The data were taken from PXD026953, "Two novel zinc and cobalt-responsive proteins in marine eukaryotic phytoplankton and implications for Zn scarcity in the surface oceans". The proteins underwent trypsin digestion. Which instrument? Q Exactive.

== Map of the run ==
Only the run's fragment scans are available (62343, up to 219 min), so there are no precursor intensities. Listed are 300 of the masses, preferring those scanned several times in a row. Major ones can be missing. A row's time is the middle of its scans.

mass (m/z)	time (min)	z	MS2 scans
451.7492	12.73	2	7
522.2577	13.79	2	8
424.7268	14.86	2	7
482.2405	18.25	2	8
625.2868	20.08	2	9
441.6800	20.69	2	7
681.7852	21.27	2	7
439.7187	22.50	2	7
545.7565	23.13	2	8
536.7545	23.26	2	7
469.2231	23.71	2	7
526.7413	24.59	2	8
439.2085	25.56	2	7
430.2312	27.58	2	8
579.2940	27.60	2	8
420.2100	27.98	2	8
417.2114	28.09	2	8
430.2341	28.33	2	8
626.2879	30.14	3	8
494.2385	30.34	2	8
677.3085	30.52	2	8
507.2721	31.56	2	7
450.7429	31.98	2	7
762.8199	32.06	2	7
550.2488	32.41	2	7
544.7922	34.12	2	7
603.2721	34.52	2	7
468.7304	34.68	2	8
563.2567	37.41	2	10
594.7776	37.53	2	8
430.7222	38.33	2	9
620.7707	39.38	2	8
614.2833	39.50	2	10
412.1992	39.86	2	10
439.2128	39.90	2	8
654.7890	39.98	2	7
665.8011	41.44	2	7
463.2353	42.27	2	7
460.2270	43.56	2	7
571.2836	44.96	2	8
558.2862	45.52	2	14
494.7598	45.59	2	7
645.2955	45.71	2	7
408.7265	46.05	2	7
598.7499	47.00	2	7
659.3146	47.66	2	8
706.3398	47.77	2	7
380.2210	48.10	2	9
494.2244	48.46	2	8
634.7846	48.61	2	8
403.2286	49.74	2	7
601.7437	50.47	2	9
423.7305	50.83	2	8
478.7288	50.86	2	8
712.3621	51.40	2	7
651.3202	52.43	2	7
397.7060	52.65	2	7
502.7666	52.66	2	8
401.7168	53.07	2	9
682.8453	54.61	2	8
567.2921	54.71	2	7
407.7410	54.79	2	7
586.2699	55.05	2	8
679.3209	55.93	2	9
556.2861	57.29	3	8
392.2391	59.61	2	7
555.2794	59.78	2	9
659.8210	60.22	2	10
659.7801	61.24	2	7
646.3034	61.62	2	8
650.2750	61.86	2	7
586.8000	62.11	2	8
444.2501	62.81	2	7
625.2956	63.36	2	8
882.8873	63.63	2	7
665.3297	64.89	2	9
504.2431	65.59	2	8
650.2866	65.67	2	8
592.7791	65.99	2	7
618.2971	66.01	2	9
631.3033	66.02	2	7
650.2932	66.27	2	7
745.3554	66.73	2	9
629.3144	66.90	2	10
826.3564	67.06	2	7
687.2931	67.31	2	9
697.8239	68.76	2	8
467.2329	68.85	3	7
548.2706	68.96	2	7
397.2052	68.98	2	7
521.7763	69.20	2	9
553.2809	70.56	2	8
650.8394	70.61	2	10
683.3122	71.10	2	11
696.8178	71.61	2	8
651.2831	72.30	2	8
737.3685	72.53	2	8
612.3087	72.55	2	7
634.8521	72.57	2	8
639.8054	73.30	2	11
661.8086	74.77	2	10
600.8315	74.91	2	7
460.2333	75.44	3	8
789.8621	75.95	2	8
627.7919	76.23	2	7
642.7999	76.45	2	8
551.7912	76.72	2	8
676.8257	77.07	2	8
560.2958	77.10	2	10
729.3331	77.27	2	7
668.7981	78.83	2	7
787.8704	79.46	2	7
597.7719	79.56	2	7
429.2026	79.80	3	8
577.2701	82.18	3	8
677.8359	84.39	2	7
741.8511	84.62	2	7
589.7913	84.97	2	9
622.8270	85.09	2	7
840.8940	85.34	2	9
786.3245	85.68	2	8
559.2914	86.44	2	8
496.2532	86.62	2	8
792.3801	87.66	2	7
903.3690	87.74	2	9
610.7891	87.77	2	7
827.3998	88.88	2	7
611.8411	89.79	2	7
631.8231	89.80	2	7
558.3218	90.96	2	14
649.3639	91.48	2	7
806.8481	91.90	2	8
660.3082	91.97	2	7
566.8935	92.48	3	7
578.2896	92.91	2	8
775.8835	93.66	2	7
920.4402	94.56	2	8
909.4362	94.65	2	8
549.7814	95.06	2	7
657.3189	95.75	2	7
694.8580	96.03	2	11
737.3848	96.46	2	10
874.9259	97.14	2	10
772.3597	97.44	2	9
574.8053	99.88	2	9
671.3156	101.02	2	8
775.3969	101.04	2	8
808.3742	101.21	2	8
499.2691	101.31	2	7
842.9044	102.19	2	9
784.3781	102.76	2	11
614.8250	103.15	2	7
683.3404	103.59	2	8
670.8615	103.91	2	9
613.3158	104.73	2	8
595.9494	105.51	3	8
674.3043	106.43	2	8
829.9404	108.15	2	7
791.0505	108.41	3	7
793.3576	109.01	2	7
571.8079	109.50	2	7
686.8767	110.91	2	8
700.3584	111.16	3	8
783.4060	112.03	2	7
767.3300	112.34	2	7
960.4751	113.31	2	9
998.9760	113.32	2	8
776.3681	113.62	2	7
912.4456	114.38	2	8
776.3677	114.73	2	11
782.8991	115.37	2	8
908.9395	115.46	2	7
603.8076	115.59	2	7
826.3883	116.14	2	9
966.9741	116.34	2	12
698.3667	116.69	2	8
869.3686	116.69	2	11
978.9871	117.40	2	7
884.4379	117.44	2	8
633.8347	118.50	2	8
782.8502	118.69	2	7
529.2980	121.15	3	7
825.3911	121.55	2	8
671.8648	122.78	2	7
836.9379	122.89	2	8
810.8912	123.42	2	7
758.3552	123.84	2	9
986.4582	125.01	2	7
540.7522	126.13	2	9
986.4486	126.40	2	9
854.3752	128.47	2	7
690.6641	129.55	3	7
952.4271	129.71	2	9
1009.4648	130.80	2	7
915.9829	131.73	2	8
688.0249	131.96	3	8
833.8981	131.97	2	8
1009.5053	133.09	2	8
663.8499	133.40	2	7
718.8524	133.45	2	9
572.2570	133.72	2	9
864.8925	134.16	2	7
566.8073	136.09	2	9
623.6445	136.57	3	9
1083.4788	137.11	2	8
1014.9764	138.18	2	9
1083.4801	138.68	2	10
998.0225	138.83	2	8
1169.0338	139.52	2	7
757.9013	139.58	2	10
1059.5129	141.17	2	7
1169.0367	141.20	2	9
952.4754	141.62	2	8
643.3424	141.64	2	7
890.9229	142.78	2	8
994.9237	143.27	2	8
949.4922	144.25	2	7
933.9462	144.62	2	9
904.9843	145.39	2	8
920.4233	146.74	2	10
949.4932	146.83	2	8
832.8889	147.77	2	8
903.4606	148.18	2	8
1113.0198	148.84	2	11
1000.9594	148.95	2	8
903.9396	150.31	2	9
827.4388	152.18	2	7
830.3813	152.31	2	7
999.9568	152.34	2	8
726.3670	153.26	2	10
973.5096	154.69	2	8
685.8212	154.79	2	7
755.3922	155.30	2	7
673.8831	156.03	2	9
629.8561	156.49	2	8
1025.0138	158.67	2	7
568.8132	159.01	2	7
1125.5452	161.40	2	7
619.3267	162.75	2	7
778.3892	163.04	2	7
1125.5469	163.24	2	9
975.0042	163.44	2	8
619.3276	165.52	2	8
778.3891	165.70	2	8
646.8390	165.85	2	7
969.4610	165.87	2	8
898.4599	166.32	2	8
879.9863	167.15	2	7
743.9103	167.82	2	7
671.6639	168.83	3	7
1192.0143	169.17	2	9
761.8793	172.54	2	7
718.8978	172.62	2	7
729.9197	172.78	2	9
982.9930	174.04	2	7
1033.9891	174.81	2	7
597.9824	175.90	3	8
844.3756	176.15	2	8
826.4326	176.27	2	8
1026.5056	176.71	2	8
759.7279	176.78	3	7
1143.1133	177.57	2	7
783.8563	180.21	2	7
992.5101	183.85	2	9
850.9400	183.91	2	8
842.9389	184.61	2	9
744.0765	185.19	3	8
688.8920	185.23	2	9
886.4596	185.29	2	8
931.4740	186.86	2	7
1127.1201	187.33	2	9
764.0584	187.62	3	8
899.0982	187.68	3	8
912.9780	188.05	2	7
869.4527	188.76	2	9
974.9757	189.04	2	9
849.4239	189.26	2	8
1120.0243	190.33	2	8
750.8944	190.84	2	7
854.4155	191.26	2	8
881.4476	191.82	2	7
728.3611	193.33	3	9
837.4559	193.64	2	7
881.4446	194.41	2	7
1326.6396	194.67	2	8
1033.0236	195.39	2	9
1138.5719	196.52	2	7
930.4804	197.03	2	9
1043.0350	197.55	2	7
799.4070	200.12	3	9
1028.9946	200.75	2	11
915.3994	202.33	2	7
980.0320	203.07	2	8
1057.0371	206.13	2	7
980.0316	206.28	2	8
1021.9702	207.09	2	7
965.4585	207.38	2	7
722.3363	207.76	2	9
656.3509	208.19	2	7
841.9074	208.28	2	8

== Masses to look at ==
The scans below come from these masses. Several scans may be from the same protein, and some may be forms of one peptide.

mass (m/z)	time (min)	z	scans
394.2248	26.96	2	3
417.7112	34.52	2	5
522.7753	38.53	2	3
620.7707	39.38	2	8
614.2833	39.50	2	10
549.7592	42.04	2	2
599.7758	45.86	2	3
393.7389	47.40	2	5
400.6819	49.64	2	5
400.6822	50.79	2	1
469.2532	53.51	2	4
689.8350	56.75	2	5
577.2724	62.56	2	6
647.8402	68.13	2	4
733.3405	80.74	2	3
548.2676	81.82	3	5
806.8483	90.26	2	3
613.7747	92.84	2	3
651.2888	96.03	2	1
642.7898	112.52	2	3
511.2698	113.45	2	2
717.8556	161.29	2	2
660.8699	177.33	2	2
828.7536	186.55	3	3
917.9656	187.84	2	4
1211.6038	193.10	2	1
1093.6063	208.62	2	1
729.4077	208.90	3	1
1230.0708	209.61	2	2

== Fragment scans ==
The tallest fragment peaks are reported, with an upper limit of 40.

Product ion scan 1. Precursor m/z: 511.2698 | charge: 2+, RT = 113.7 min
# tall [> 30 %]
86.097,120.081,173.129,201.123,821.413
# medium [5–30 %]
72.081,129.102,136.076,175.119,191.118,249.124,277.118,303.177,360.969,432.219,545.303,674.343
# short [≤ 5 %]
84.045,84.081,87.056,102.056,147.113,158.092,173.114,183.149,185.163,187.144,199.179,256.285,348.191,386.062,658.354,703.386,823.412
Explained peaks:
y1: 175.119
y3: 303.177
y4: 432.219
y5: 545.303
y6: 674.343
y7: 821.413
b2: 201.123
b3: 348.191
y1-NH3: 158.092
a2: 173.129
int FE-CO: 249.124
int FE: 277.118
imm(E-H2O): 84.045
imm(L/I): 86.097
imm(E): 102.056
imm(F): 120.081
Best match: SIFEIEGAR - almost certain

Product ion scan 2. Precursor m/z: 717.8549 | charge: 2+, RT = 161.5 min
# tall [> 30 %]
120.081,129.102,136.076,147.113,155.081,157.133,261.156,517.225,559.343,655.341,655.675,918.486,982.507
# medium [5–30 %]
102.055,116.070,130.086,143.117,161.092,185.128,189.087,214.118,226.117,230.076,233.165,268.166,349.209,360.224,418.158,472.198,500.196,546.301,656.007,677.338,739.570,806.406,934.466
Explained peaks:
y1: 147.113
y2: 261.156
y3: 360.224
y4: 546.301
y5: 677.338
y7: 918.486
b2: 189.087
b4: 418.158
b5: 517.225
y1-H2O: 129.102
y1-NH3: 130.086
b5-NH3: 500.196
a2: 161.092
Best match: STDNVLQMWVNK - almost certain

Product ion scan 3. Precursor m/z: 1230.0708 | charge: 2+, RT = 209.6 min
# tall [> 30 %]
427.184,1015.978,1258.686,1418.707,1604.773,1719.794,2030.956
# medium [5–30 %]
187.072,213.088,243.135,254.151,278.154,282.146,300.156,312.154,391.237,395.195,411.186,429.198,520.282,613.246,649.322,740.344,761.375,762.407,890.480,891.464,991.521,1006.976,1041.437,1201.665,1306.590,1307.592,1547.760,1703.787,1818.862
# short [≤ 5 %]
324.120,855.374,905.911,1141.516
Explained peaks:
y2: 278.154
y3: 391.237
y4: 520.282
y5: 649.322
y6: 762.407
y7: 890.480
y8: 991.521
y10: 1201.665
y11: 1258.686
y12: 1418.707
y13: 1547.760
y14: 1604.773
y15: 1719.794
y16: 1818.862
y18: 2030.956
y18++: 1015.978
b2: 187.072
b3: 300.156
b4: 429.198
b7: 740.344
b8: 855.374
b10: 1041.437
y18-H2O++: 1006.976
b3-H2O: 282.146
b4-H2O: 411.186
int PD: 213.088
int IE: 243.135
int PDV: 312.154
int PDVD: 427.184
int PDVDGE: 613.246
Best match: EGIEPDVDGEC[Carbamidomethyl]GPLTQIEELMK - almost certain

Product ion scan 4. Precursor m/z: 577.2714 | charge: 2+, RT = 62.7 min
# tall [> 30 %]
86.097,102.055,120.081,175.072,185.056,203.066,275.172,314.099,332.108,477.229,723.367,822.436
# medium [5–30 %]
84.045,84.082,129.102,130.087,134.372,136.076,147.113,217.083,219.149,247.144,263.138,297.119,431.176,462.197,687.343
Explained peaks:
y1: 147.113
y3: 275.172
y5: 477.229
y7: 723.367
y8: 822.436
b2: 203.066
b3: 332.108
b4: 431.176
y1-H2O: 129.102
y1-NH3: 130.087
b2-H2O: 185.056
b3-H2O: 314.099
a2: 175.072
int SE: 217.083
int VF-CO: 219.149
int VF: 247.144
imm(E-H2O): 84.045
imm(K-NH3): 84.082
imm(E): 102.055
imm(F): 120.081
Best match: DSEVFVSDGAK - almost certain

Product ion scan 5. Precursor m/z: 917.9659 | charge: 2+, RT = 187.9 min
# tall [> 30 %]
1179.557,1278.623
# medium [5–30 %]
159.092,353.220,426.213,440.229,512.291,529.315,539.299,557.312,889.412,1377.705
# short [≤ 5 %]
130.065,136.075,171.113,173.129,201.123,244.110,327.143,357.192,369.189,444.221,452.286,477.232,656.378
Explained peaks:
y5: 477.232
y11: 1179.557
y12: 1278.623
y13: 1377.705
b2: 171.113
b3: 357.192
b5: 557.312
b6: 656.378
b4-H2O: 440.229
b5-H2O: 539.299
a5: 529.315
int TV-CO: 173.129
int TV: 201.123
int GW: 244.110
imm(W): 159.092
Best match: LGWTVVPDELTFADGSK - highly likely

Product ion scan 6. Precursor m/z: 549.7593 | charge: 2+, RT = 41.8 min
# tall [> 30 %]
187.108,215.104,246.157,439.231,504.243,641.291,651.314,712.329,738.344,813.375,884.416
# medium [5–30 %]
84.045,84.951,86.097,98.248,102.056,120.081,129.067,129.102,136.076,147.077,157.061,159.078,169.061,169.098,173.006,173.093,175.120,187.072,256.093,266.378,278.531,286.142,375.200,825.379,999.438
Explained peaks:
y1: 175.120
y3: 439.231
y5: 641.291
y6: 712.329
y7: 813.375
y8: 884.416
y9: 999.438
b2: 215.104
b3: 286.142
a2: 187.108
int AS: 159.078
int AT: 173.093
int DA: 187.072
imm(Y): 136.076
Best match: VDATASDTYR - almost certain

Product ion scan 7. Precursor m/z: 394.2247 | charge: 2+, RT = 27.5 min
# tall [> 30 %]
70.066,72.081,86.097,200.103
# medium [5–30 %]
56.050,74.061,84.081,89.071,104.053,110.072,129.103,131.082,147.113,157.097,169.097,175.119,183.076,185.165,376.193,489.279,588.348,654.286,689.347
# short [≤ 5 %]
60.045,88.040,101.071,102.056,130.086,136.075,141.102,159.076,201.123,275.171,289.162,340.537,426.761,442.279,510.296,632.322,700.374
Explained peaks:
y1: 175.119
y3: 289.162
y4: 376.193
y5: 489.279
y6: 588.348
b2: 200.103
b2-NH3: 183.076
int LS: 201.123
imm(S): 60.045
imm(V): 72.081
imm(L/I): 86.097
imm(Q): 101.071
Best match: AQVLSGGR - almost certain

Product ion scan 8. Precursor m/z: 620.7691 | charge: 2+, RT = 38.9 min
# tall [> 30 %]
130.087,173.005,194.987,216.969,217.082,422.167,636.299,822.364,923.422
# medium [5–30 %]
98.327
Explained peaks:
y3: 422.167
y5: 636.299
y7: 822.364
y8: 923.422
b2: 217.082
y1-NH3: 130.087
Best match: DTTTGETLC[Carbamidomethyl]DK - almost certain

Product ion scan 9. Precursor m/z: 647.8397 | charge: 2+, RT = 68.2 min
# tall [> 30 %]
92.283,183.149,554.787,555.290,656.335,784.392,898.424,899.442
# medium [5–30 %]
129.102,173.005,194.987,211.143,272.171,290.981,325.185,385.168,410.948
Explained peaks:
y2: 272.171
y6: 656.335
y8: 784.392
y9: 898.424
y11++: 554.787
int PL-CO: 183.149
int PL: 211.143
int PLN: 325.185
int PSAE: 385.168
y11++ 13C: 555.290
Best match: VSPLNGAPSAEPR - highly likely

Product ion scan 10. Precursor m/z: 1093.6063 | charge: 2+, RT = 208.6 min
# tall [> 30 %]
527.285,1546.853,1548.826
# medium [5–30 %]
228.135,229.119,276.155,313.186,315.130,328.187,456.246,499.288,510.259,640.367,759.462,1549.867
Explained peaks:
y2: 276.155
y7: 759.462
y14: 1546.853
b2: 229.119
b3: 328.187
b4: 456.246
b5: 527.285
b6: 640.367
b5-NH3: 510.259
a5: 499.288
int VQ: 228.135
int QAI: 313.186
Best match: DLVQAIPYTAIQNGLLTVEK - highly likely

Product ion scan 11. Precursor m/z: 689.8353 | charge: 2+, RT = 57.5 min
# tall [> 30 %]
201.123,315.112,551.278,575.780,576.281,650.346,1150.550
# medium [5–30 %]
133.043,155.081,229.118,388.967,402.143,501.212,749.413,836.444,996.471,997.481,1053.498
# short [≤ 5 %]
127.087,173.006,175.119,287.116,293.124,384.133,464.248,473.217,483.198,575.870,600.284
Explained peaks:
y1: 175.119
y4: 464.248
y5: 551.278
y6: 650.346
y7: 749.413
y8: 836.444
y9: 996.471
y10: 1053.498
y11: 1150.550
y11++: 575.780
b2: 229.118
a2: 201.123
int PG-CO: 127.087
int PG: 155.081
int PGC[Carbamidomethyl]: 315.112
int PGC[Carbamidomethyl]S: 402.143
int PGC[Carbamidomethyl]SV: 501.212
int PGC[Carbamidomethyl]SVV: 600.284
imm(C(cam)): 133.043
y11++ 13C: 576.281
y9 13C: 997.481
Best match: VEPGC[Carbamidomethyl]SVVSTSTR - almost certain

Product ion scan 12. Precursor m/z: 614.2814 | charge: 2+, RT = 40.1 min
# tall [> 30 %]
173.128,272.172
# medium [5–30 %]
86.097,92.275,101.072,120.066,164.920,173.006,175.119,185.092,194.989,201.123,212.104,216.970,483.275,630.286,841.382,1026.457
Explained peaks:
y1: 175.119
y2: 272.172
y5: 630.286
b2: 212.104
b8: 841.382
Best match: NPEASVNEDPR - almost certain

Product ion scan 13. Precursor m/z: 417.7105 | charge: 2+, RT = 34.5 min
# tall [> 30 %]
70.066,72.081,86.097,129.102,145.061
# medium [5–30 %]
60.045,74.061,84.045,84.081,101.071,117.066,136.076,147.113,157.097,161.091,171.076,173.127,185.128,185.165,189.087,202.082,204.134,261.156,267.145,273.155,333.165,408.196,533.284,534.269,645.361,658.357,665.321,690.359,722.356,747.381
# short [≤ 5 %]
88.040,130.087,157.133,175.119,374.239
Explained peaks:
y1: 147.113
y2: 204.134
y3: 261.156
y4: 374.239
y5: 534.269
y7: 690.359
y8: 747.381
b2: 145.061
b3: 202.082
y1-H2O: 129.102
y1-NH3: 130.087
a1: 60.045
a2: 117.066
int GV: 157.097
imm(V): 72.081
imm(K-NH3): 84.081
imm(L/I): 86.097
Best match: SGGVC[Carbamidomethyl]IGGK - almost certain

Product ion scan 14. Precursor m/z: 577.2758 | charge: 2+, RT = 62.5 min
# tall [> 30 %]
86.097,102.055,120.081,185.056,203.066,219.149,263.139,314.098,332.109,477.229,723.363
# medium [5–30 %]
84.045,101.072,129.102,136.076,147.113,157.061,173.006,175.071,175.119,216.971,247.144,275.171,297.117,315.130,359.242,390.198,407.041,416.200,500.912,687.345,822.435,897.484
The same precursor as scan 4 and at about the same time. Recurring here: scan 4's b2, b3, y1, y3, y5, y7 and y8.
Explained peaks:
y1: 147.113
y3: 275.171
y4: 390.198
y5: 477.229
y7: 723.363
y8: 822.435
b2: 203.066
b3: 332.109
y1-H2O: 129.102
b2-H2O: 185.056
b3-H2O: 314.098
a2: 175.071
int VF-CO: 219.149
int VF: 247.144
imm(E-H2O): 84.045
imm(E): 102.055
imm(F): 120.081
Best match: DSEVFVSDGAK - highly likely

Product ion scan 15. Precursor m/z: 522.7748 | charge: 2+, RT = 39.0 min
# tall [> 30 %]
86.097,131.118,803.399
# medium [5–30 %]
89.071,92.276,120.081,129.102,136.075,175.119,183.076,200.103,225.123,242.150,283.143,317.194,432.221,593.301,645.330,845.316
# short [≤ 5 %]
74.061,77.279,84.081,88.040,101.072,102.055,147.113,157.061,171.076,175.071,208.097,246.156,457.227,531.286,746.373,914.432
Explained peaks:
y1: 175.119
y2: 246.156
y3: 317.194
y4: 432.221
y5: 531.286
y6: 645.330
y7: 746.373
y8: 803.399
b2: 242.150
y9-NH3: 914.432
y9-H2O++: 457.227
b2-NH3: 225.123
imm(T): 74.061
imm(L/I): 86.097
imm(D): 88.040
imm(Q): 101.072
Best match: LQGTNVDAAR - almost certain

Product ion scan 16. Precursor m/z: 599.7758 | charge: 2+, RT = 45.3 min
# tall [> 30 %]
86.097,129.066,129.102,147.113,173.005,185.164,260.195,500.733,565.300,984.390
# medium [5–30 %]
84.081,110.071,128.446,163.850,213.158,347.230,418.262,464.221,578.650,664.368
Explained peaks:
y1: 147.113
y2: 260.195
y3: 347.230
y4: 418.262
y5: 565.300
y6: 664.368
b2: 129.066
y1-H2O: 129.102
imm(K-NH3): 84.081
imm(L/I): 86.097
Best match: AGSGDM[Oxidation]VM[Oxidation]ASIK - almost certain

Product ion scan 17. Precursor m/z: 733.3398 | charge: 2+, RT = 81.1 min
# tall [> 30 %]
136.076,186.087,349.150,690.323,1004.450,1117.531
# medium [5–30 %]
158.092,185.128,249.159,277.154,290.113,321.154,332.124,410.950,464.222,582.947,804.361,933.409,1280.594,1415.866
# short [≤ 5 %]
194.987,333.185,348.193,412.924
Explained peaks:
y3: 333.185
y6: 690.323
y7: 804.361
y8: 933.409
y9: 1004.450
y10: 1117.531
y11: 1280.594
b2: 186.087
b3: 349.150
b3-NH3: 332.124
a2: 158.092
a3: 321.154
int LA: 185.128
int YL-CO: 249.159
int YL: 277.154
int AYL: 348.193
imm(Y): 136.076
Best match: NAYLAENPEMASR - almost certain

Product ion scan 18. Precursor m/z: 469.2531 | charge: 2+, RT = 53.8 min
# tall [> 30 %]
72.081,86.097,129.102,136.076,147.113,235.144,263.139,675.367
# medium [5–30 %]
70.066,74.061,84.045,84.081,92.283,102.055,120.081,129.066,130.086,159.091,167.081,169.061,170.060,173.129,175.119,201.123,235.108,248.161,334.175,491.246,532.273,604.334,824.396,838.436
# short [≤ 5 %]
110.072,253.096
Explained peaks:
y1: 147.113
y2: 248.161
y5: 491.246
y6: 604.334
y7: 675.367
y8: 838.436
b2: 263.139
b3: 334.175
y1-H2O: 129.102
y1-NH3: 130.086
a2: 235.144
int YA: 235.108
imm(V): 72.081
imm(T): 74.061
imm(E-H2O): 84.045
imm(K-NH3): 84.081
imm(L/I): 86.097
imm(E): 102.055
imm(Y): 136.076
Best match: VYAIGGETK - almost certain

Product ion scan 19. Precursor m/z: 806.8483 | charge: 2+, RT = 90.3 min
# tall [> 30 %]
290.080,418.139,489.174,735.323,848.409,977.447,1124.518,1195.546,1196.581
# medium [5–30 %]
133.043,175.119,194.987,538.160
Explained peaks:
y1: 175.119
y7: 735.323
y8: 848.409
y9: 977.447
y10: 1124.518
y11: 1195.546
b2: 290.080
b3: 418.139
b4: 489.174
a1: 133.043
Best match: C[Carbamidomethyl]EQAFELSDASAER - almost certain

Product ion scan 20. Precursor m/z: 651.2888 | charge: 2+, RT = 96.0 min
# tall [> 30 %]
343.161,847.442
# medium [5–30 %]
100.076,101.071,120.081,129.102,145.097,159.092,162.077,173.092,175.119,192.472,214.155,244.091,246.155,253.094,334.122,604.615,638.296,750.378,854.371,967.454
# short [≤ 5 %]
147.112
Explained peaks:
y1: 175.119
y2: 246.155
y6: 638.296
y8: 854.371
y9: 967.454
b2: 334.122
imm(W): 159.092
Best match: WM[Oxidation]ISEGYGDAR via the M+1 peak - more likely than not; else W[Oxidation]MISEGYGDAR via the M+1 peak - less likely

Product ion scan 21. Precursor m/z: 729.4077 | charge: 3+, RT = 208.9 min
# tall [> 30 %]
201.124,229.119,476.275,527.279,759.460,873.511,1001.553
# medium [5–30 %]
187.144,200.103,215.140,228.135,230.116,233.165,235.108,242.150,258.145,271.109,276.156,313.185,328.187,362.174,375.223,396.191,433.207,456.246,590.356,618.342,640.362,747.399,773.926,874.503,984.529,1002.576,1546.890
The same neutral mass as scan 10, in a different charge state and at about the same time. Shared peaks include that scan's b2, b3, b4, b5, b6, y2 and y7.
Explained peaks:
y2: 276.156
y3: 375.223
y4: 476.275
y7: 759.460
y8: 873.511
y9: 1001.553
y14++: 773.926
b2: 229.119
b3: 328.187
b4: 456.246
b5: 527.279
b6: 640.362
y2-H2O: 258.145
y9-NH3: 984.529
a2: 201.124
int LT-CO: 187.144
int QA: 200.103
int LT: 215.140
int VQ: 228.135
int IQ: 242.150
int QAI: 313.185
int PYT: 362.174
int PYTA: 433.207
Best match: DLVQAIPYTAIQNGLLTVEK - almost certain

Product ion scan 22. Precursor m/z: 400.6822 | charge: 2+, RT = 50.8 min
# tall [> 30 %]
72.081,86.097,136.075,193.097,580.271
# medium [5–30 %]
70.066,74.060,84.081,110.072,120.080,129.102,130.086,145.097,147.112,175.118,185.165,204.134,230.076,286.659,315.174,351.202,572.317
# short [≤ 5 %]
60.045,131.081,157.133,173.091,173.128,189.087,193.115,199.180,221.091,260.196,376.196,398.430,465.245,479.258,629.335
Explained peaks:
y1: 147.112
y2: 204.134
y3: 351.202
y4: 465.245
y5: 580.271
b2: 221.091
y1-H2O: 129.102
y1-NH3: 130.086
a2: 193.097
int DN: 230.076
imm(K-NH3): 84.081
imm(F): 120.080
imm(Y): 136.075
Best match: GYDNFGK - almost certain

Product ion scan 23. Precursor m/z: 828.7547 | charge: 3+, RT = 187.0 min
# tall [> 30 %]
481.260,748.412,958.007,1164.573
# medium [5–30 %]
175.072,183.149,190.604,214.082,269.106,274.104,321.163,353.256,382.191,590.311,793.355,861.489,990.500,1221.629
Explained peaks:
y6: 590.311
y10: 990.500
y12: 1164.573
b2: 269.106
b3: 382.191
b4: 481.260
b7: 748.412
b8: 861.489
b12: 1221.629
int SS: 175.072
int SAD: 274.104
Best match: MHIVPGLISSADVSSADLTSLGGEK - highly likely

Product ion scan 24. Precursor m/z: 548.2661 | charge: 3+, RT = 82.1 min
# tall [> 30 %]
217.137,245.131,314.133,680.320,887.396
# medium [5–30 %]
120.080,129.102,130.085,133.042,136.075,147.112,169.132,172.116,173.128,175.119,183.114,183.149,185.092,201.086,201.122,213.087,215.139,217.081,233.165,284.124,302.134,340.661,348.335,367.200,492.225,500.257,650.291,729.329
Explained peaks:
y1: 175.119
y4: 500.257
y7: 729.329
y9: 887.396
b2: 245.131
a2: 217.137
int TV-CO: 173.128
int TV-H2O: 183.114
int PD-CO: 185.092
int TV: 201.122
int PD: 213.087
int DT: 217.081
int PDT: 314.133
Best match: MLVPDTVGTGGDSHTR - highly likely

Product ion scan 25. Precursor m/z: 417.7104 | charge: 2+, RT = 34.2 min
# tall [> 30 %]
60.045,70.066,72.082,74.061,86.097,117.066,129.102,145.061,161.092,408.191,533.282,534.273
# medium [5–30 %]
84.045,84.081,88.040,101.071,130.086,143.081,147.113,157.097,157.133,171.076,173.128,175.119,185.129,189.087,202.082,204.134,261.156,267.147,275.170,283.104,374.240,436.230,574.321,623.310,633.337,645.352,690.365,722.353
Same precursor as scan 13 and at about the same time. Shared peaks include that scan's b2, b3, y1, y2, y3, y4, y5 and y7.
Explained peaks:
y1: 147.113
y2: 204.134
y3: 261.156
y4: 374.240
y5: 534.273
y6: 633.337
y7: 690.365
b2: 145.061
b3: 202.082
y1-H2O: 129.102
y1-NH3: 130.086
a1: 60.045
a2: 117.066
int GV: 157.097
imm(V): 72.082
imm(K-NH3): 84.081
imm(L/I): 86.097
Best match: SGGVC[Carbamidomethyl]IGGK - almost certain

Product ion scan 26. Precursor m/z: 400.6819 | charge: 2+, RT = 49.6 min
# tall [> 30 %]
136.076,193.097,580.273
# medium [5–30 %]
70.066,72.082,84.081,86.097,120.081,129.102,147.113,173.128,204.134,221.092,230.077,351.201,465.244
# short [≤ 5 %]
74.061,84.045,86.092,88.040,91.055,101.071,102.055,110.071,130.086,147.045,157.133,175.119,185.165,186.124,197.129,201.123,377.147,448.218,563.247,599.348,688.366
Same precursor as scan 22. Shared peaks include that scan's b2, y1, y2, y3, y4 and y5.
Explained peaks:
y1: 147.113
y2: 204.134
y3: 351.201
y4: 465.244
y5: 580.273
b2: 221.092
y1-H2O: 129.102
y1-NH3: 130.086
y2-H2O: 186.124
y4-NH3: 448.218
y5-NH3: 563.247
a2: 193.097
int DN: 230.077
int DNF: 377.147
imm(K-NH3): 84.081
imm(D): 88.040
imm(F): 120.081
imm(Y): 136.076
Best match: GYDNFGK - almost certain

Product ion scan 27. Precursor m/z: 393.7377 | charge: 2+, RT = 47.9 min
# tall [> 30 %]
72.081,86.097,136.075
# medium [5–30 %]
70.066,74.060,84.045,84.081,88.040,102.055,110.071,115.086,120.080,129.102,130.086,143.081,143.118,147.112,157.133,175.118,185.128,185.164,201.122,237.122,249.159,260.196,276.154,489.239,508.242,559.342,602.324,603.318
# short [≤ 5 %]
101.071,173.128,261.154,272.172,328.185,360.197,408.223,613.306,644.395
Explained peaks:
y1: 147.112
y6: 644.395
b2: 143.081
y1-H2O: 129.102
y1-NH3: 130.086
y2-NH3: 201.122
a2: 115.086
int DVL: 328.185
imm(V): 72.081
imm(K-NH3): 84.081
imm(L/I): 86.097
imm(D): 88.040
Best match: AADVLVAK - highly likely

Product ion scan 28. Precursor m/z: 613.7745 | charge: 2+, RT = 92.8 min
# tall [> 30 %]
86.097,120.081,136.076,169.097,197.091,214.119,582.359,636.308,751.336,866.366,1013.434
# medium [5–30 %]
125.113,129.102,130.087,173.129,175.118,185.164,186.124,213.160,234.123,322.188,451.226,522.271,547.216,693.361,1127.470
Explained peaks:
y1: 175.118
y2: 322.188
y3: 451.226
y4: 522.271
y5: 636.308
y6: 751.336
y7: 866.366
y8: 1013.434
y9: 1127.470
b2: 214.119
b2-NH3: 197.091
a2: 186.124
imm(F): 120.081
Best match: VNFDDNAEFR - almost certain

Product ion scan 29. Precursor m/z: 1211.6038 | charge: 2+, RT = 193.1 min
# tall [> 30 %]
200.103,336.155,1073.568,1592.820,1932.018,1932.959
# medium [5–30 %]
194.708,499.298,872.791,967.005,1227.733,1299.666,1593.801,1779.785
Explained peaks:
y9: 1073.568
y14: 1592.820
y17: 1932.018
b2: 200.103
Best match: AQYQPEIGGEYLPLTWSNSLR - about even

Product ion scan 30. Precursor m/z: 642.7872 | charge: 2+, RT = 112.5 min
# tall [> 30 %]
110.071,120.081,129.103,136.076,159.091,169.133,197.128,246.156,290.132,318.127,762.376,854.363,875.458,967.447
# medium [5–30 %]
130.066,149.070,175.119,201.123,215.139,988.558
Explained peaks:
y1: 175.119
y2: 246.156
y8: 854.363
y9: 967.447
b2: 318.127
a2: 290.132
int IS: 201.123
imm(Y): 136.076
imm(W): 159.091
Best match: WMISEGYGDAR - highly likely

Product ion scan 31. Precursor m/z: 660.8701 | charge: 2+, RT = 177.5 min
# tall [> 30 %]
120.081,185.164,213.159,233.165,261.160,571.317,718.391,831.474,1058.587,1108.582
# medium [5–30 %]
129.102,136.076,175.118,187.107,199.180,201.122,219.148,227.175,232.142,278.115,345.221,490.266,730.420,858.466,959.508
Explained peaks:
y1: 175.118
y2: 232.142
y3: 345.221
y5: 571.317
y6: 718.391
y7: 831.474
y10: 1108.582
b2: 213.159
b5: 490.266
a2: 185.164
int LF-CO: 233.165
int LF: 261.160
int GGY: 278.115
imm(F): 120.081
imm(Y): 136.076
Best match: LVGGYLFPEIGR - almost certain

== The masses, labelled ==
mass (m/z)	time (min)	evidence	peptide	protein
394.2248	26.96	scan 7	AQVLSGGR	SCS1
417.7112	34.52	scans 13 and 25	SGGVC[Carbamidomethyl]IGGK	acnB
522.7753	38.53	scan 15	LQGTNVDAAR	SCS1
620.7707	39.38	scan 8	DTTTGETLC[Carbamidomethyl]DK	Elongation factor G, mitochondrial (B8CET1)
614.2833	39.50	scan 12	NPEASVNEDPR	FAS1 domain-containing protein (B8LEA0)
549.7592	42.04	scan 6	VDATASDTYR	acnB
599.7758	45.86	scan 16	AGSGDM[Oxidation]VM[Oxidation]ASIK	rpl23
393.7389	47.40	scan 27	AADVLVAK	PRS1
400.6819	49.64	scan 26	GYDNFGK	FAS1 domain-containing protein (B8LEA0)
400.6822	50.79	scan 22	GYDNFGK	FAS1 domain-containing protein (B8LEA0)
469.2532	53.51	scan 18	VYAIGGETK	Galactose oxidase (B8C4U8)
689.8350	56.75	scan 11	VEPGC[Carbamidomethyl]SVVSTSTR	acnB
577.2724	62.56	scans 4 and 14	DSEVFVSDGAK	Aspartate aminotransferase (B8BT02)
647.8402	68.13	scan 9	VSPLNGAPSAEPR	Glutathione reductase (B5YNT2)
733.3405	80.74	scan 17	NAYLAENPEMASR	Aspartate aminotransferase (B8BT02)
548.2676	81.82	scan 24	MLVPDTVGTGGDSHTR	acnB
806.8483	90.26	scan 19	C[Carbamidomethyl]EQAFELSDASAER	acnB
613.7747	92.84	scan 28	VNFDDNAEFR	SCS1
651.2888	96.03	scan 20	WM[Oxidation]ISEGYGDAR via the M+1 peak (site uncertain)	acnB
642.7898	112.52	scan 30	WMISEGYGDAR	acnB
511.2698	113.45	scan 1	SIFEIEGAR	Aspartate aminotransferase (B8BT02)
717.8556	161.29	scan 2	STDNVLQMWVNK	SCP domain-containing protein (B8LEA1)
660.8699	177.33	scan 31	LVGGYLFPEIGR	Aspartate aminotransferase (B8BT02)
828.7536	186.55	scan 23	MHIVPGLISSADVSSADLTSLGGEK	FAS1 domain-containing protein (B8LEA0)
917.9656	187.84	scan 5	LGWTVVPDELTFADGSK	Aspartate aminotransferase (B8BT02)
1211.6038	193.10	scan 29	AQYQPEIGGEYLPLTWSNSLR (uncertain)	SCP domain-containing protein (B8LEA1), if the peptide is right
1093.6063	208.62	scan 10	DLVQAIPYTAIQNGLLTVEK	acnB
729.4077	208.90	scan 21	DLVQAIPYTAIQNGLLTVEK	acnB
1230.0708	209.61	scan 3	EGIEPDVDGEC[Carbamidomethyl]GPLTQIEELMK	acnB

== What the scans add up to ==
- Scans 1, 4, 5, 14, 17 and 31: 5 peptides of Aspartate aminotransferase (THAPSDRAFT_31394, B8BT02, Thalassiosira pseudonana). These scans cover residues 13-24, 27-39, 100-110, 233-241 and 261-277 of its 409 residues.
- Scans 3, 6, 10, 11, 13, 19, 20, 21, 24, 25 and 30: 8 peptides of Aconitate hydratase B (acnB, B8C3V9, Thalassiosira pseudonana). These scans cover residues 203-224, 265-273, 484-499, 546-565, 587-600, 627-637, 778-790 and 832-841 of its 874 residues.
- Scans 7, 15 and 28: 3 peptides of Succinate--CoA ligase [ADP-forming] subunit beta, mitochondrial (SCS1, B8BS06, Thalassiosira pseudonana). These scans cover residues 53-60, 230-239 and 363-372 of its 419 residues.
- Scans 12, 22, 23 and 26: 3 peptides of FAS1 domain-containing protein (THAPSDRAFT_bd1820, B8LEA0, Thalassiosira pseudonana). These scans cover residues 41-51, 135-141 and 188-212 of its 260 residues.